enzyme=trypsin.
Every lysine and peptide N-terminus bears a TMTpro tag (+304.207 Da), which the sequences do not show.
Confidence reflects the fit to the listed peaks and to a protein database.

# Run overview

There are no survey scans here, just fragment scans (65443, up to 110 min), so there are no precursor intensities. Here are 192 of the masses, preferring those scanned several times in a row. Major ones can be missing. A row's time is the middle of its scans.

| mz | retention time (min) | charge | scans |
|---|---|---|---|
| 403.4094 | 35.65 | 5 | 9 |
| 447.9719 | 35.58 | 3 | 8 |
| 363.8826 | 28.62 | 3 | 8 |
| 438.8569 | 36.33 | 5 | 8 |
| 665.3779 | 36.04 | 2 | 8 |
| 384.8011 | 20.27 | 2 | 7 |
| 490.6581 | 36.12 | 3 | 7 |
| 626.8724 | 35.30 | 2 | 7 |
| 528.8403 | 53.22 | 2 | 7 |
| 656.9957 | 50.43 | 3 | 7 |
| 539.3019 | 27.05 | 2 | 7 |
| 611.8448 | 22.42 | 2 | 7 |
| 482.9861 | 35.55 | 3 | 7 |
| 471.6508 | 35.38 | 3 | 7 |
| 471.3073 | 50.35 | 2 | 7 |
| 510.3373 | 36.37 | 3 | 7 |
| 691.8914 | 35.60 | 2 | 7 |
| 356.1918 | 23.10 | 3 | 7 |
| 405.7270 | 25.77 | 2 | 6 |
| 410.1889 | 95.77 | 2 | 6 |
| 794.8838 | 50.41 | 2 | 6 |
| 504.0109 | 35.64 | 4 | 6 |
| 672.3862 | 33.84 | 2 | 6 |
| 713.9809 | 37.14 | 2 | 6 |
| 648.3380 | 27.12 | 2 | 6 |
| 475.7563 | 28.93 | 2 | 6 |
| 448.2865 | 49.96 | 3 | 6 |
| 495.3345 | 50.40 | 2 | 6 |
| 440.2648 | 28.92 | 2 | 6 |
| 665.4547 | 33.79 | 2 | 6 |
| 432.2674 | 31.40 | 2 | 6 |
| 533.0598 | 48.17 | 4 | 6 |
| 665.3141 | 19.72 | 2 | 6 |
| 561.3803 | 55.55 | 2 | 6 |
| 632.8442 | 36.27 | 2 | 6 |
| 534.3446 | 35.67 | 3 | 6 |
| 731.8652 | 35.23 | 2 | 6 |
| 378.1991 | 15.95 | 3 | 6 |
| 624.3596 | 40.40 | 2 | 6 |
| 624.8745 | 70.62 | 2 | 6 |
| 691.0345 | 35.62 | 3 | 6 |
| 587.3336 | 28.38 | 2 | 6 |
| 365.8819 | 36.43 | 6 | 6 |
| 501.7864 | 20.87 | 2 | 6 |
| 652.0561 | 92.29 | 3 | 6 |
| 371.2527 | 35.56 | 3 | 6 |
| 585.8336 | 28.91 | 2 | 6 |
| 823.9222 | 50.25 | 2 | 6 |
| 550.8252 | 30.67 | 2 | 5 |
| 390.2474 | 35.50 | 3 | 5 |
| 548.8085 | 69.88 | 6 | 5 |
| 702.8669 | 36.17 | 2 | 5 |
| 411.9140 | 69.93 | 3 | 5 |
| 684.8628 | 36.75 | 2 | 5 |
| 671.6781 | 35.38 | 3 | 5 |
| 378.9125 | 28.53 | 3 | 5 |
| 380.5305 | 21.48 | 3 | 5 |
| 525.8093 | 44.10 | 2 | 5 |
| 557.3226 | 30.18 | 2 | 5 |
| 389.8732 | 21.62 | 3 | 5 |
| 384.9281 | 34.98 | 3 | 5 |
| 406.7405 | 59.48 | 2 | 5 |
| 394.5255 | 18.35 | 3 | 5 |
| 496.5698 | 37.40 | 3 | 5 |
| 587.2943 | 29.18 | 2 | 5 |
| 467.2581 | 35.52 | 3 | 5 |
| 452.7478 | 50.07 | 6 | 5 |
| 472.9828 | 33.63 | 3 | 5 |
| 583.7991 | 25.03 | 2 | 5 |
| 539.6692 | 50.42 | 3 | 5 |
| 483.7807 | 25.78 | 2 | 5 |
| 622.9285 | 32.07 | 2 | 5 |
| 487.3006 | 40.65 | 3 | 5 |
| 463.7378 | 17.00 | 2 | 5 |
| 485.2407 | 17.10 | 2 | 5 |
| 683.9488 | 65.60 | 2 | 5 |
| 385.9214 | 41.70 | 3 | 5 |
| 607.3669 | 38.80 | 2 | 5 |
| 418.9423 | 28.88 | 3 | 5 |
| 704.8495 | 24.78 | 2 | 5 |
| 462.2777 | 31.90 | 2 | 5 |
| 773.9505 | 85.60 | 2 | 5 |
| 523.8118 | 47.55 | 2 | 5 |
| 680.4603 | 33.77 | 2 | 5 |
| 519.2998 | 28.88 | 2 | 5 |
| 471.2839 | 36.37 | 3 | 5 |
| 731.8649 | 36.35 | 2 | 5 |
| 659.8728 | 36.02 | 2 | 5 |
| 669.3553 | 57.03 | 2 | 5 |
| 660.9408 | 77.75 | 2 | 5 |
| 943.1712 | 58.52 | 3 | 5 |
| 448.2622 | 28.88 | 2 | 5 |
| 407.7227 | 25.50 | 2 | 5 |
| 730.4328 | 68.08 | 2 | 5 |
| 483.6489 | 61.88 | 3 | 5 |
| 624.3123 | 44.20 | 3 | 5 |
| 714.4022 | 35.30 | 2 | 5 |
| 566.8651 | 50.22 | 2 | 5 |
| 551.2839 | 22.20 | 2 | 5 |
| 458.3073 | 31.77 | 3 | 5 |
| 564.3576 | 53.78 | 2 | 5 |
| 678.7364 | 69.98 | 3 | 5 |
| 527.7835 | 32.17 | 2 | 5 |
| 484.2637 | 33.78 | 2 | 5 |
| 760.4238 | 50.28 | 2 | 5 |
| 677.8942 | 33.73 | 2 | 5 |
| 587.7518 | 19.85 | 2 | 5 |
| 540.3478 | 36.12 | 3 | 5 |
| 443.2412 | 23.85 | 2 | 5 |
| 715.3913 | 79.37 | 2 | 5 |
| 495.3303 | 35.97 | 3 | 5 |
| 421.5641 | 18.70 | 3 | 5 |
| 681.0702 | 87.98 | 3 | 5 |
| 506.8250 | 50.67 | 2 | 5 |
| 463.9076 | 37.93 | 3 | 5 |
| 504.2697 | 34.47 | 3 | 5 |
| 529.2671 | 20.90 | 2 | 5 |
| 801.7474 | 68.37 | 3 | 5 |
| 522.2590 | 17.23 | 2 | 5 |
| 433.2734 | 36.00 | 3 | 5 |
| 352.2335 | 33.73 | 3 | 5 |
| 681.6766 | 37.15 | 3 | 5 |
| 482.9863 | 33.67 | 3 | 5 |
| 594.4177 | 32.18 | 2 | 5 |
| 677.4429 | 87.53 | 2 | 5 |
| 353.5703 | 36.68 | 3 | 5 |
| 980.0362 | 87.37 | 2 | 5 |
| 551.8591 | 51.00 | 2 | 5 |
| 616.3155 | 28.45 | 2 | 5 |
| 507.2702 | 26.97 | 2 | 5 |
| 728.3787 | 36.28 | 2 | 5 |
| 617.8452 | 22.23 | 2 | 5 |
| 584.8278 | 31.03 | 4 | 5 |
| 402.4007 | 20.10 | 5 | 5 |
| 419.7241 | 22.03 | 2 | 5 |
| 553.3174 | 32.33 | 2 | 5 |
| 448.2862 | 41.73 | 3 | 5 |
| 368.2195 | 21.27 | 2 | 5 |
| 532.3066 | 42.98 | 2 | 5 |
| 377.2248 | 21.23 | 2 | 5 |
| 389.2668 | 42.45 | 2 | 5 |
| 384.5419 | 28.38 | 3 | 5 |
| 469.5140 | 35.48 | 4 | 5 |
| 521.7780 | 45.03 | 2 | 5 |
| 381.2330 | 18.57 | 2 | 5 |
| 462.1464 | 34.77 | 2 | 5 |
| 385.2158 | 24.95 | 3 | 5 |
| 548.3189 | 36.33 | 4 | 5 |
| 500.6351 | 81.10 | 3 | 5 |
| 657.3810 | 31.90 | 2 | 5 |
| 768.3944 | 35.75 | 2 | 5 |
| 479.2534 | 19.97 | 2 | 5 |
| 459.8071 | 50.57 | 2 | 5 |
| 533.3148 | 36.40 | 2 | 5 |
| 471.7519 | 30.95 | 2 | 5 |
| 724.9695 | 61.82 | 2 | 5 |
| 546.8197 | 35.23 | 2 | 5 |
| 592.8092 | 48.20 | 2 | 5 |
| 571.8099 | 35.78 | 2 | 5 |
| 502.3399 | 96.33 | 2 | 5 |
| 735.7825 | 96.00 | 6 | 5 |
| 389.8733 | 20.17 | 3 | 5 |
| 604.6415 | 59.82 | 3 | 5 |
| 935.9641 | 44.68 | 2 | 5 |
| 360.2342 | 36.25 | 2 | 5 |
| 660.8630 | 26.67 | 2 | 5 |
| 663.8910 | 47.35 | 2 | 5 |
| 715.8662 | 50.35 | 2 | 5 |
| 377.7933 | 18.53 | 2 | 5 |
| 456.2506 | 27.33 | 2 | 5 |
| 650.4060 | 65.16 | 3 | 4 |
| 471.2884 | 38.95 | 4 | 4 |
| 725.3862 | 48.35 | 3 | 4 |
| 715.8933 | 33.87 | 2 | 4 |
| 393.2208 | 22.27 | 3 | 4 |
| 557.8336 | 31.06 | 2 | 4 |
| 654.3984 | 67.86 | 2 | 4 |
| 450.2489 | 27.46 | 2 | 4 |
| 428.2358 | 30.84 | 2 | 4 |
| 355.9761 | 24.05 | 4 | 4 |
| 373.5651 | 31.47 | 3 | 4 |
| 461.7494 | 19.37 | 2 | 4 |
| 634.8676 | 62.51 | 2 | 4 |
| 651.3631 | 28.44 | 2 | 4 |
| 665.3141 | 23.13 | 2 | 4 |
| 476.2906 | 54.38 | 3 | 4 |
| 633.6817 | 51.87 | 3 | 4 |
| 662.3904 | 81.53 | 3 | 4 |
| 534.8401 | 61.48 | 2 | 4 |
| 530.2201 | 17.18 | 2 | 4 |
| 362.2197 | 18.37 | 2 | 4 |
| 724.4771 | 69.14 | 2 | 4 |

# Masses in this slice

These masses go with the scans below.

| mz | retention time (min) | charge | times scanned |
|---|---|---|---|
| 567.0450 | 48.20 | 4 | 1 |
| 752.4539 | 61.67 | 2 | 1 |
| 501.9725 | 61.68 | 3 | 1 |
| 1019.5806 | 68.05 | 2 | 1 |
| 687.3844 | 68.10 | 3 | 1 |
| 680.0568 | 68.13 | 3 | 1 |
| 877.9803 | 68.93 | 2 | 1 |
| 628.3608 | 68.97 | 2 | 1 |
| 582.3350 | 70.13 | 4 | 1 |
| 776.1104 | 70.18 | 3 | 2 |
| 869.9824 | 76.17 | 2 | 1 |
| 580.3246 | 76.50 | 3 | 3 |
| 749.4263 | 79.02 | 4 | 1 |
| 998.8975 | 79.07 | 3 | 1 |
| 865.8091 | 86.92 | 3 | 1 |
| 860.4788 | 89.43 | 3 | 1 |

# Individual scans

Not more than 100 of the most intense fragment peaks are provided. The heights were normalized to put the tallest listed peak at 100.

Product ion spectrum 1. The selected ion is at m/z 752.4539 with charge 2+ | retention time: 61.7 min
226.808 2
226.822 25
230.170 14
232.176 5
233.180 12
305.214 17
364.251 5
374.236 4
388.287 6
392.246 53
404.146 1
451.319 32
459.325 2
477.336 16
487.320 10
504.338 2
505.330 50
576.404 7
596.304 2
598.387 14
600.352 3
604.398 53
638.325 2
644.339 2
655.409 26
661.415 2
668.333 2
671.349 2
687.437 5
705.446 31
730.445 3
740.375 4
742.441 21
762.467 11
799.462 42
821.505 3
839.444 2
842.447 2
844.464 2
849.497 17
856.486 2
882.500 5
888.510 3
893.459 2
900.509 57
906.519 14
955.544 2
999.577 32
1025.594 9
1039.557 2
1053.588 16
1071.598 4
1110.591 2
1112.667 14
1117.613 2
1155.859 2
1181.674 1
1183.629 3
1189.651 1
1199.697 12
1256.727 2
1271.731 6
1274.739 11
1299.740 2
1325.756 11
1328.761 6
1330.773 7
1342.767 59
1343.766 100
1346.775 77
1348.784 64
Possible identities:
1) SIVTGSGFK, near certain
Annotation: 305.214 cleaved tag, 364.251 a1, 392.246 b1, 451.319 y1, 477.336 a2, 487.320 b2-H2O, 505.330 b2, 576.404 a3, 598.387 y2, 604.398 b3, 655.409 y3, 687.437 b4-H2O, 705.446 b4, 742.441 y4, 762.467 b5, 799.462 y5, 821.505 a6, 849.497 b6, 882.500 y6-H2O, 888.510 b7-H2O, 900.509 y6, 906.519 b7, 999.577 y7, 1025.594 a8, 1053.588 b8, 1112.667 y8

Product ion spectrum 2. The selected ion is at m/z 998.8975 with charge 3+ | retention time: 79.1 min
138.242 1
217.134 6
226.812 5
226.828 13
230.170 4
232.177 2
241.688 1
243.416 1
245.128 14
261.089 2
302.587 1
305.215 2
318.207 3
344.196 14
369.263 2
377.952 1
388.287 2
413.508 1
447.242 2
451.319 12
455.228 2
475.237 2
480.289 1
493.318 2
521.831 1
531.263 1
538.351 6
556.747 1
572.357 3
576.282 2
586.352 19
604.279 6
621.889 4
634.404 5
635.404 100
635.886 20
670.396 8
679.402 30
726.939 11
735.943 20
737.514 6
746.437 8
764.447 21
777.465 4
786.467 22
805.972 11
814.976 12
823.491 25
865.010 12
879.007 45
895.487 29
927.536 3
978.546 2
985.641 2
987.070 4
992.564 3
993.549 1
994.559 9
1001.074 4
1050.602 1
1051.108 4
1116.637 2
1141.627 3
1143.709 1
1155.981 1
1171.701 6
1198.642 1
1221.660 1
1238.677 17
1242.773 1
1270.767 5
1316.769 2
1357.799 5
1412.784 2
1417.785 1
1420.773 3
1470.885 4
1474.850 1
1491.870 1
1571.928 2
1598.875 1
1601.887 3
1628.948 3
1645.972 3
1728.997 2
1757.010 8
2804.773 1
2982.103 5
Possible identities:
1) KFTGEVSLTGQPFVMEPSK, near certain
Annotation: 217.134 internal PF-CO, 245.128 internal PF, 261.089 internal ME, 305.215 cleaved tag, 318.207 y3^2, 344.196 internal PFV, 369.263 b1^2, 451.319 y1, 475.237 internal PFVM, 493.318 b3^2, 521.831 b4^2, 538.351 y2, 586.352 b5^2, 604.279 internal PFVME, 635.404 y3, 635.886 b6^2, 670.396 b7-H2O^2, 679.402 b7^2, 726.939 b8-H2O^2, 735.943 b8^2, 737.514 b1, 746.437 y4-H2O, 764.447 y4, 777.465 b9-H2O^2, 786.467 b9^2, 805.972 b10-H2O^2, 814.976 b10^2, 879.007 b11^2, 895.487 y5, 927.536 b12^2, 985.641 b3, 992.564 b13-NH3^2, 994.559 y6, 1001.074 b13^2, 1050.602 b14^2, 1141.627 y7, 1143.709 a5, 1171.701 b5, 1221.660 y8-NH3, 1238.677 y8, 1242.773 a6, 1270.767 b6, 1357.799 b7, 1470.885 b8, 1571.928 b9, 1628.948 b10, 1757.010 b11

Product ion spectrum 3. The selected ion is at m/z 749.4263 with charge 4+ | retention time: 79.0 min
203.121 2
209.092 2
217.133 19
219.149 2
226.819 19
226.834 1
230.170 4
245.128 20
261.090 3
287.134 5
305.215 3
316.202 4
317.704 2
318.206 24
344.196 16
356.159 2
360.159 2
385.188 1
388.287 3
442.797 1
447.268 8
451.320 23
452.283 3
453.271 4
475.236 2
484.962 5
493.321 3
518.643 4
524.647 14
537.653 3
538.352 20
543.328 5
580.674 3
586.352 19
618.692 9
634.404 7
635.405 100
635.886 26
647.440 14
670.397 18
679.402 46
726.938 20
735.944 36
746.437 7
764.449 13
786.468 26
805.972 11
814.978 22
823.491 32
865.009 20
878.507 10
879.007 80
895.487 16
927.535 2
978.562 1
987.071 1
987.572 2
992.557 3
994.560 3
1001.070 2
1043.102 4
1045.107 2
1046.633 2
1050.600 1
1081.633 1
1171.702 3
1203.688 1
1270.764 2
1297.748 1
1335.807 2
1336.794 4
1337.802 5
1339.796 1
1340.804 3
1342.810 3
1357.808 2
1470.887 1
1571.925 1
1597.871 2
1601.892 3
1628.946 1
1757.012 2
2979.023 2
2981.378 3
Same neutral mass as scan 2, in a different charge state and at about the same time. Shared peaks include that scan's b14^2, y1, y2, y3, y3^2, y4, y5 and y6.
Possible identities:
1) KFTGEVSLTGQPFVMEPSK, near certain
Annotation: 217.133 internal PF-CO, 245.128 internal PF, 261.090 internal ME, 287.134 internal TGQ, 305.215 cleaved tag, 318.206 y3^2, 344.196 internal PFV, 360.159 internal VME, 442.797 b2^2, 451.320 y1, 475.236 internal PFVM, 493.321 b3^2, 538.352 y2, 586.352 b5^2, 635.405 y3, 635.886 b6^2, 670.397 b7-H2O^2, 679.402 b7^2, 726.938 b8-H2O^2, 735.944 b8^2, 746.437 y4-H2O, 764.449 y4, 786.468 b9^2, 805.972 b10-H2O^2, 814.978 b10^2, 879.007 b11^2, 895.487 y5, 927.535 b12^2, 992.557 b13-NH3^2, 994.560 y6, 1001.070 b13^2, 1050.600 b14^2, 1171.702 b5, 1270.764 b6, 1339.796 b7-H2O, 1357.808 b7, 1470.887 b8, 1571.925 b9, 1628.946 b10, 1757.012 b11

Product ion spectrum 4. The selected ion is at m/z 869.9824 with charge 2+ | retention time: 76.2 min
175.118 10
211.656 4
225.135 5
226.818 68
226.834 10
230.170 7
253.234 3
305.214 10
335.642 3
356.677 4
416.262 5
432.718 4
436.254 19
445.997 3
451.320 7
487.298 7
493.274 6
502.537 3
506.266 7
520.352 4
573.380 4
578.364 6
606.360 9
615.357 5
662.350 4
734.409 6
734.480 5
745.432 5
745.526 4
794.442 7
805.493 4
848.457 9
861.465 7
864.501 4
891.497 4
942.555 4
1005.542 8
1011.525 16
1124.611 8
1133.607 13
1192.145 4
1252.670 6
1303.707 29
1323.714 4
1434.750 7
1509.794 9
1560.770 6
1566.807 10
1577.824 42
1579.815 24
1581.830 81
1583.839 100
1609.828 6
Possible identities:
1) MGLQNYLQAQIR, near certain
Annotation: 175.118 y1, 305.214 cleaved tag, 416.262 y3, 436.254 b1, 487.298 y4, 493.274 b2, 578.364 a3, 606.360 b3, 615.357 y5, 734.409 b4, 848.457 b5, 861.465 parent-NH3^2, 891.497 y7, 1005.542 y8, 1011.525 b6, 1124.611 b7, 1133.607 y9, 1252.670 b8, 1303.707 y11, 1323.714 b9, 1434.750 b10-NH3

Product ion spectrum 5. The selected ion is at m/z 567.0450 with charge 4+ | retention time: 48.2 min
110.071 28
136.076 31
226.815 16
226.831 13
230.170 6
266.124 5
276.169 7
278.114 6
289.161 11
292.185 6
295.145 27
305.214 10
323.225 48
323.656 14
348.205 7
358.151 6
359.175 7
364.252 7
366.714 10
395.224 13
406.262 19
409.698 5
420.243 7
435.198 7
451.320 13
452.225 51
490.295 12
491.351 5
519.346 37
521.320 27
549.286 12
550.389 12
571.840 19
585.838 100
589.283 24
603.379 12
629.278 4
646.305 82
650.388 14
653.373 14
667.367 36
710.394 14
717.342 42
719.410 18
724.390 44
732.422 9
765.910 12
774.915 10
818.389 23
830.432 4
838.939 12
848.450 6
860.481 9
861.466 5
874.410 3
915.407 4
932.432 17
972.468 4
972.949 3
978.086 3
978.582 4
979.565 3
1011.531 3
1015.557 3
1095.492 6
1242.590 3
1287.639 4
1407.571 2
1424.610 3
Possible identities: none found

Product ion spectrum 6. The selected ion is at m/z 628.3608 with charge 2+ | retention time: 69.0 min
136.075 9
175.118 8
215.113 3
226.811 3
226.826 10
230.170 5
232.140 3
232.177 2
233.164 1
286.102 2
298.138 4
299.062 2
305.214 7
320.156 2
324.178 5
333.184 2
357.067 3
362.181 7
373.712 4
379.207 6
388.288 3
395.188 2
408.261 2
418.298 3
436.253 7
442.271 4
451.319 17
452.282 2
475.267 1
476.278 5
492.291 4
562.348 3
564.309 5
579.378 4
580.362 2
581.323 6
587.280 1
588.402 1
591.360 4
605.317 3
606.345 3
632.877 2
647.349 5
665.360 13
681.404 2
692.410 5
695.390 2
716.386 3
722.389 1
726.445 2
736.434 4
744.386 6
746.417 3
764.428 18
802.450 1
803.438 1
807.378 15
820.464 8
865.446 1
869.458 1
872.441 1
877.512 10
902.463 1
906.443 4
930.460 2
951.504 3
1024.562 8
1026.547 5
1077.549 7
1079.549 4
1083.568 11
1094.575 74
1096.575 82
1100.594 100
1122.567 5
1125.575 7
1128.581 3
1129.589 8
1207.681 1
Possible identities:
1) MQTVIFGR, near certain
Annotation: 175.118 y1, 215.113 y2-NH3, 232.140 y2, 305.214 cleaved tag, 362.181 y3-NH3, 379.207 y3, 408.261 a1, 436.253 b1, 475.267 y4-NH3, 492.291 y4, 564.309 b2, 591.360 y5, 647.349 b3-H2O, 665.360 b3, 692.410 y6, 736.434 a4, 746.417 b4-H2O, 764.428 b4, 802.450 y7-H2O, 803.438 y7-NH3, 820.464 y7, 877.512 b5
Likely also present: GNESDVYSSEIPAEFQK, charge 4, m/z 627.82; its peaks: 451.319 y1, 476.278 b2, 579.378 y2, 605.317 b3, 726.445 y3, 807.378 b5, 906.443 b6

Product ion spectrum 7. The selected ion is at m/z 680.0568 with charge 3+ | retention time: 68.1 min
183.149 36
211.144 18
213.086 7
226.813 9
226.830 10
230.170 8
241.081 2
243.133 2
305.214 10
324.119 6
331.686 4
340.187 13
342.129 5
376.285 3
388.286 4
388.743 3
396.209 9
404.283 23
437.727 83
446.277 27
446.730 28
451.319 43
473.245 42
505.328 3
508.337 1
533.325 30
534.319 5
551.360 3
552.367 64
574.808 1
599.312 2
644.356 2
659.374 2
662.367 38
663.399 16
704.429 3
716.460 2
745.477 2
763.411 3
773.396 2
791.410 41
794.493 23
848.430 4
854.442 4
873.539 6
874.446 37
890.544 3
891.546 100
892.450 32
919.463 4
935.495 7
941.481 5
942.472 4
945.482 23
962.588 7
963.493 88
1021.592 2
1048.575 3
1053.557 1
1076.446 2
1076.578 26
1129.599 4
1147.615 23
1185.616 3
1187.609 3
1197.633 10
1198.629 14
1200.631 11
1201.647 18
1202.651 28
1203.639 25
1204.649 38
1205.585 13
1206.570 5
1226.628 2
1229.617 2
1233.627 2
Possible identities:
1) VEEETALAPIETK, near certain
Annotation: 183.149 internal PI-CO, 211.144 internal PI, 243.133 internal IE, 305.214 cleaved tag, 340.187 internal PIE, 376.285 a1, 388.743 y4-H2O^2, 404.283 b1, 446.277 y5^2, 451.319 y1, 505.328 a2, 533.325 b2, 552.367 y2, 644.356 b3-H2O, 662.367 b3, 663.399 y3-H2O, 763.411 a4, 773.396 b4-H2O, 791.410 b4, 794.493 y4, 873.539 y5-H2O, 874.446 b5-H2O, 891.546 y5, 892.450 b5, 935.495 a6, 945.482 b6-H2O, 962.588 y6, 963.493 b6, 1076.578 b7, 1129.599 b8-H2O, 1147.615 b8

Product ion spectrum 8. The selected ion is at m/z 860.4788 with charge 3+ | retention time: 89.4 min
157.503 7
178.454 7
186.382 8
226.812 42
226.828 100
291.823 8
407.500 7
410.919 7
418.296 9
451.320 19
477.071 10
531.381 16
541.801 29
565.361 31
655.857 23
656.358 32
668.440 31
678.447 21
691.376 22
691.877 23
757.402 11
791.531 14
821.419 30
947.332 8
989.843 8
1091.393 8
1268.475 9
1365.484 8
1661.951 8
Possible identities:
1) IIHPMGEIDAMEFLINK, near certain
Annotation: 418.296 b1, 451.320 y1, 531.381 b2, 541.801 b7^2, 565.361 y2, 655.857 b9^2, 656.358 b9^2+i, 668.440 b3, 678.447 y3, 691.376 b10^2, 691.877 b10^2+i, 791.531 y4, 821.419 b12^2

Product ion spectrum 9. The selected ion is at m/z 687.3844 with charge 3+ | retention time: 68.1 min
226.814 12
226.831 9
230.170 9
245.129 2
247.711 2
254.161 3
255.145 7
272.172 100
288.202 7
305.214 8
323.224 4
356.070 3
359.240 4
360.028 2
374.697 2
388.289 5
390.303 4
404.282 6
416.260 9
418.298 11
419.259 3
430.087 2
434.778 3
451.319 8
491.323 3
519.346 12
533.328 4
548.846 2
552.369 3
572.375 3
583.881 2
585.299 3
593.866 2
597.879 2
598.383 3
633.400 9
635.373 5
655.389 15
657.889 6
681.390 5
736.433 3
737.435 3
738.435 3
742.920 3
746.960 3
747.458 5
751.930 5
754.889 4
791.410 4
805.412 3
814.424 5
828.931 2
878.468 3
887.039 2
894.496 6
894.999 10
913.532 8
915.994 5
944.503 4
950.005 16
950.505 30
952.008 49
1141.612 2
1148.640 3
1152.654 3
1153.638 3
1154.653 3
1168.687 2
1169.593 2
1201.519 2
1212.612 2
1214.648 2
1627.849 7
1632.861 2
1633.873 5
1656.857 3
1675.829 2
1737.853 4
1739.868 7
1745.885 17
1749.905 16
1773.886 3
Possible identities:
1) VEEETALAPIETK with a sodium ion in place of a proton (+21.982 Da) (unlocalised), toss-up
Annotation: 305.214 cleaved tag, 404.282 b1, 451.319 y1, 533.328 b2, 552.369 y2, 635.373 y9^2, 681.390 parent-H2O^3, 791.410 b4, 828.931 y12^2, 913.532 y5, 1168.687 y8, 1656.857 y12

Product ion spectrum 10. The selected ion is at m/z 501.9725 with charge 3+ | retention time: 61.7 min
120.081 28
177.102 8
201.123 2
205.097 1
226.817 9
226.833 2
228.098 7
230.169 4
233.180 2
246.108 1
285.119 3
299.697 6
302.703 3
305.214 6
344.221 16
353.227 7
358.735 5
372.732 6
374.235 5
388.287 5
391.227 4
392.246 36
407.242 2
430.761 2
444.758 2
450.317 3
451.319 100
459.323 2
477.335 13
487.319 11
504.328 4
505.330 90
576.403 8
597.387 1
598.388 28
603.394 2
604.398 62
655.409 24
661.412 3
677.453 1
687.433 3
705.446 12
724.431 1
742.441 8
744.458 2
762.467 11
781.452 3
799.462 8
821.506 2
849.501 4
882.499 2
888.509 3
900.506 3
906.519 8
The same neutral mass as scan 1, in a different charge state and at about the same time. Recurring here: that scan's b6, b7, y1, y2, y3, y4, y5 and y6.
Possible identities:
1) SIVTGSGFK, near certain
Annotation: 120.081 F immonium, 177.102 internal GF-CO, 201.123 internal VT, 205.097 internal GF, 228.098 internal TGS-H2O, 246.108 internal TGS, 299.697 y2^2, 305.214 cleaved tag, 391.227 y5-H2O^2, 392.246 b1, 451.319 y1, 477.335 a2, 487.319 b2-H2O, 505.330 b2, 576.403 a3, 598.388 y2, 604.398 b3, 655.409 y3, 677.453 a4, 687.433 b4-H2O, 705.446 b4, 724.431 y4-H2O, 742.441 y4, 744.458 b5-H2O, 762.467 b5, 781.452 y5-H2O, 799.462 y5, 821.506 a6, 849.501 b6, 882.499 y6-H2O, 888.509 b7-H2O, 900.506 y6, 906.519 b7

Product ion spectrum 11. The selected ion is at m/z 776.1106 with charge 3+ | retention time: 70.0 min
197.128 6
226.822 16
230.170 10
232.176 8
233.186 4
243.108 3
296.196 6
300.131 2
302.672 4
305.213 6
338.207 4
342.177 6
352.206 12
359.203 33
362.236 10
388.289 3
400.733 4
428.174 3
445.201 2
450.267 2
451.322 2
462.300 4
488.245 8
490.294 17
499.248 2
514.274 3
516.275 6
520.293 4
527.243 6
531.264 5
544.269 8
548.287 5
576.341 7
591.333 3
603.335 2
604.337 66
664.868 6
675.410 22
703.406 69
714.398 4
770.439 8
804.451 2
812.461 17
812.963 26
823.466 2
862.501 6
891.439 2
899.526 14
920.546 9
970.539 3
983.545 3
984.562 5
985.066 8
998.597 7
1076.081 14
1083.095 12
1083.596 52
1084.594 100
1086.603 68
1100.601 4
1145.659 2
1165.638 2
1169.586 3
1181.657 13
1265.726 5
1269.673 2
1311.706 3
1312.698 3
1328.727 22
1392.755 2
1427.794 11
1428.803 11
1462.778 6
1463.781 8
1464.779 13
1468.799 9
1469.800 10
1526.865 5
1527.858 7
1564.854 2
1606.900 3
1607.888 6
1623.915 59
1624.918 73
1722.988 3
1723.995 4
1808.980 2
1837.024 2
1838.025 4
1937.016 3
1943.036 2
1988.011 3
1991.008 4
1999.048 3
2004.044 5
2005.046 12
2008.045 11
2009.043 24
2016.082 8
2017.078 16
Possible identities:
1) GQNVPVVFFNKEPSR, near certain
Annotation: 296.196 internal VPV, 305.213 cleaved tag, 342.177 y3-NH3, 359.203 y3, 362.236 b1, 462.300 a2, 488.245 y4, 490.294 b2, 576.341 a3, 591.333 y7^2, 604.337 b3, 664.868 y8^2, 675.410 a4, 703.406 b4, 714.398 y9^2, 770.439 parent-NH3^3, 812.461 y11^2, 812.963 y11^2+i, 823.466 internal FNKE, 899.526 b6, 920.546 y5, 984.562 b12^2, 985.066 b12^2+i, 998.597 b7, 1145.659 b8, 1181.657 y7, 1311.706 y8-NH3, 1328.727 y8, 1427.794 y9, 1428.803 y9+i, 1526.865 y10, 1527.858 y10+i, 1606.900 y11-NH3, 1623.915 y11, 1624.918 y11+i, 1722.988 y12, 1723.995 y12+i, 1837.024 y13, 1838.025 y13+i

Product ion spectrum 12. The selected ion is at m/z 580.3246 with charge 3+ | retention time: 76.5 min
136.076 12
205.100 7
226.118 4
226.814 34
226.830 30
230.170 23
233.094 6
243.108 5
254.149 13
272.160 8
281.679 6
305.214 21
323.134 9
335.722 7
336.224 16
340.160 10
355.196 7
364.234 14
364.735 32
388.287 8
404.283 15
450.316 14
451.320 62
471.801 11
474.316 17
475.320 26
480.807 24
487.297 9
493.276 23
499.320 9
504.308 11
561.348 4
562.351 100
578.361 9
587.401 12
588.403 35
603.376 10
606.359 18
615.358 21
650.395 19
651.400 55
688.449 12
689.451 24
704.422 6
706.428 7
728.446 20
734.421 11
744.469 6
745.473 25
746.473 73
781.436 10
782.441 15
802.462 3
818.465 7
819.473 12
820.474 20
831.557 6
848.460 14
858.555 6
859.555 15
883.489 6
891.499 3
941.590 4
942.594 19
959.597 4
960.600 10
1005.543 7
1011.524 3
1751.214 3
The same neutral mass as scan 4, in a different charge state and at about the same time. Shared peaks include scan 4's b3, b4, b5, b6, y4, y5, y7 and y8.
Possible identities:
1) MGLQNYLQAQIR, very likely
Annotation: 136.076 Y immonium, 305.214 cleaved tag, 487.297 y4, 493.276 b2, 578.361 a3, 606.359 b3, 615.358 y5, 706.428 a4, 728.446 y6, 734.421 b4, 848.460 b5, 891.499 y7, 1005.543 y8, 1011.524 b6

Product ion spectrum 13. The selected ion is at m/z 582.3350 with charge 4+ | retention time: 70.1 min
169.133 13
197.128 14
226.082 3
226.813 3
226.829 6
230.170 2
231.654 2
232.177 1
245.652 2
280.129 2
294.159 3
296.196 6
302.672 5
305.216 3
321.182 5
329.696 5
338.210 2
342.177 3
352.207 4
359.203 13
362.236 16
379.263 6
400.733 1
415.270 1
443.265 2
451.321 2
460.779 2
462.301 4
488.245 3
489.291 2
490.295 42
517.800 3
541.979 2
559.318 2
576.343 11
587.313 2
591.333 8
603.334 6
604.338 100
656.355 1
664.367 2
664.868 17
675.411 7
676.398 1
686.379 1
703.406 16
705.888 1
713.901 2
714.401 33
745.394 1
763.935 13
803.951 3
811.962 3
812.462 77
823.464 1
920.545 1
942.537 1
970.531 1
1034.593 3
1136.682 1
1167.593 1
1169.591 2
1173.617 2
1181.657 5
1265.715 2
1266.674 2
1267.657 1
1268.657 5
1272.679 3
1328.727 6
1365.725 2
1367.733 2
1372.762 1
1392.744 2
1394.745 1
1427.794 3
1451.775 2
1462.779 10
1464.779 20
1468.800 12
Same neutral mass as scan 11, at another charge and at about the same time. The peaks in common include that scan's y5, y7, y7^2, y8, y8^2, y9, y9^2 and y11^2.
Possible identities:
1) GQNVPVVFFNKEPSR, near certain
Annotation: 169.133 internal VP-CO, 197.128 internal VP, 296.196 internal VPV, 305.216 cleaved tag, 342.177 y3-NH3, 359.203 y3, 362.236 b1, 443.265 internal PVVF, 460.779 y5^2, 462.301 a2, 488.245 y4, 490.295 b2, 517.800 y6^2, 541.979 y11^3, 576.343 a3, 587.313 b3-NH3, 591.333 y7^2, 604.338 b3, 656.355 y8-NH3^2, 664.868 y8^2, 675.411 a4, 676.398 internal NKE, 686.379 b4-NH3, 703.406 b4, 705.888 y9-NH3^2, 714.401 y9^2, 763.935 y10^2, 803.951 y11-NH3^2, 812.462 y11^2, 823.464 internal FNKE, 920.545 y5, 1034.593 y6, 1181.657 y7, 1328.727 y8, 1427.794 y9

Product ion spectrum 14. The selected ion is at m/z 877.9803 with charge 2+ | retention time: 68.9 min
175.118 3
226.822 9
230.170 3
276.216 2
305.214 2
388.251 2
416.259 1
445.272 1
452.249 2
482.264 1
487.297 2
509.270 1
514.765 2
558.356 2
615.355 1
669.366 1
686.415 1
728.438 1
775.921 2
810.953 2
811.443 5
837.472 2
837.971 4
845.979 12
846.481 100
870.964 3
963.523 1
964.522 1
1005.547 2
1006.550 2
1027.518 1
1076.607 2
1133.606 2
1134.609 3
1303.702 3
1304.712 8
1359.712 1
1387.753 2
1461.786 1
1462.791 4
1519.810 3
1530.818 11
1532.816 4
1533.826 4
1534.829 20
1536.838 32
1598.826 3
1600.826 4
Against scan 12, this peptide measures about 15.99 Da heavier. The peaks in common include that scan's y4, y5, y6 and y8. Shifted by that mass: scan 12's b2 to 509.270, b6 to 1027.518.
Possible identities:
1) M(ox)GLQNYLQAQIR, very likely
Annotation: 175.118 y1, 305.214 cleaved tag, 416.259 y3, 445.272 b2-CH4SO, 452.249 b1, 487.297 y4, 509.270 b2, 558.356 b3-CH4SO, 615.355 y5, 686.415 b4-CH4SO, 728.438 y6, 845.979 parent-CH4SO^2, 963.523 b6-CH4SO, 964.522 b6-CH4SO+i, 1005.547 y8, 1006.550 y8+i, 1027.518 b6, 1076.607 b7-CH4SO, 1133.606 y9, 1303.702 y11

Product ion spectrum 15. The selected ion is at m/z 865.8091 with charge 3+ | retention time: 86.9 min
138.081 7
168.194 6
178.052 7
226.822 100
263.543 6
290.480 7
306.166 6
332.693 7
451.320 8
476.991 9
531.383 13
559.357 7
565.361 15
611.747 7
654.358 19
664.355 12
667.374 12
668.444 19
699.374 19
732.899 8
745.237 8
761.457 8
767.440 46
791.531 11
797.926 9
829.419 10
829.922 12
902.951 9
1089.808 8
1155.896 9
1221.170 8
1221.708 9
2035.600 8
Compared with scan 8, this peptide measures about 15.99 Da heavier. Recurring here: scan 8's b2, b3, y1, y2 and y4. Shifted by that mass, divided by the ion's charge: scan 8's b10^2 to 699.374, b12^2 to 829.419.
Possible identities:
1) IIHPM(ox)GEIDAMEFLINK, very likely
Annotation: 451.320 y1, 531.383 b2, 565.361 y2, 668.444 b3, 699.374 b10^2, 791.531 y4, 829.419 b12^2, 829.922 b12^2+i, 902.951 b13^2

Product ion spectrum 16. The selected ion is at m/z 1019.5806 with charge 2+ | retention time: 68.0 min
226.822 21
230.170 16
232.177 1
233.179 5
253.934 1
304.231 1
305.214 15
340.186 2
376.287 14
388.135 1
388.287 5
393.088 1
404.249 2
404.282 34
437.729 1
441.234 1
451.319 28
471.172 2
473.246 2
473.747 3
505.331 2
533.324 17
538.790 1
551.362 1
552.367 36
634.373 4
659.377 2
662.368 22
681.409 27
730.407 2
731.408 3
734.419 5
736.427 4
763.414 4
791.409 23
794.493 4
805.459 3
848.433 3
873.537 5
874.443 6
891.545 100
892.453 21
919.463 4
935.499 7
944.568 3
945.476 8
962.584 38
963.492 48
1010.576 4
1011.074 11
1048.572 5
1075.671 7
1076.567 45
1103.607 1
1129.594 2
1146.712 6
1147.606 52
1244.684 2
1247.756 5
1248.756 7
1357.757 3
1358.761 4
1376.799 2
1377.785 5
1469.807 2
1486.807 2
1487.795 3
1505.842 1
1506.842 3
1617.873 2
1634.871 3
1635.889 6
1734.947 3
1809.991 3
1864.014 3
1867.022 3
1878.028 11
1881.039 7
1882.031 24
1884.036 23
Same neutral mass as scan 7, in a different charge state and at about the same time. Shared peaks include that scan's b6, b7, b8, y1, y2, y4, y5 and y6.
Possible identities:
1) VEEETALAPIETK, near certain
Annotation: 305.214 cleaved tag, 340.186 internal PIE, 376.287 a1, 388.135 internal EEE, 404.282 b1, 441.234 internal PIET, 451.319 y1, 505.331 a2, 533.324 b2, 552.367 y2, 634.373 a3, 662.368 b3, 681.409 y3, 763.414 a4, 791.409 b4, 794.493 y4, 873.537 y5-H2O, 874.443 b5-H2O, 891.545 y5, 892.453 b5, 935.499 a6, 944.568 y6-H2O, 945.476 b6-H2O, 962.584 y6, 963.492 b6, 1010.576 parent-H2O^2, 1011.074 parent-NH3^2, 1075.671 y7, 1076.567 b7, 1129.594 b8-H2O, 1146.712 y8, 1147.606 b8, 1244.684 b9, 1247.756 y9, 1248.756 y9+i, 1357.757 b10, 1358.761 y10-H2O, 1376.799 y10, 1486.807 b11, 1505.842 y11, 1617.873 y12-NH3, 1634.871 y12

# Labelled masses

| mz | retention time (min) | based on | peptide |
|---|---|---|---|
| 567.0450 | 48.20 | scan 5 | not assigned |
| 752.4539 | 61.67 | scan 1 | SIVTGSGFK |
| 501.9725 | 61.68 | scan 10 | SIVTGSGFK |
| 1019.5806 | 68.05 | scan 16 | VEEETALAPIETK |
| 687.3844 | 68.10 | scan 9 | VEEETALAPIETK and a sodium ion in place of a proton (+21.982 Da), position not fixed by the fragments (only a guess) |
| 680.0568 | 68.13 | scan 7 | VEEETALAPIETK |
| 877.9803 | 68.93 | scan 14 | M(ox)GLQNYLQAQIR |
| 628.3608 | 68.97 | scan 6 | MQTVIFGR |
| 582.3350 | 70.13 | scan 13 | GQNVPVVFFNKEPSR |
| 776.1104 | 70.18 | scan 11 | GQNVPVVFFNKEPSR |
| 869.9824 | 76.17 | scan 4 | MGLQNYLQAQIR |
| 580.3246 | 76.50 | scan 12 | MGLQNYLQAQIR |
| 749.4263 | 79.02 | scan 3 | KFTGEVSLTGQPFVMEPSK |
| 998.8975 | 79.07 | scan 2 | KFTGEVSLTGQPFVMEPSK |
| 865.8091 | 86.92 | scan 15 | IIHPM(ox)GEIDAMEFLINK |
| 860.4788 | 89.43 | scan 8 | IIHPMGEIDAMEFLINK |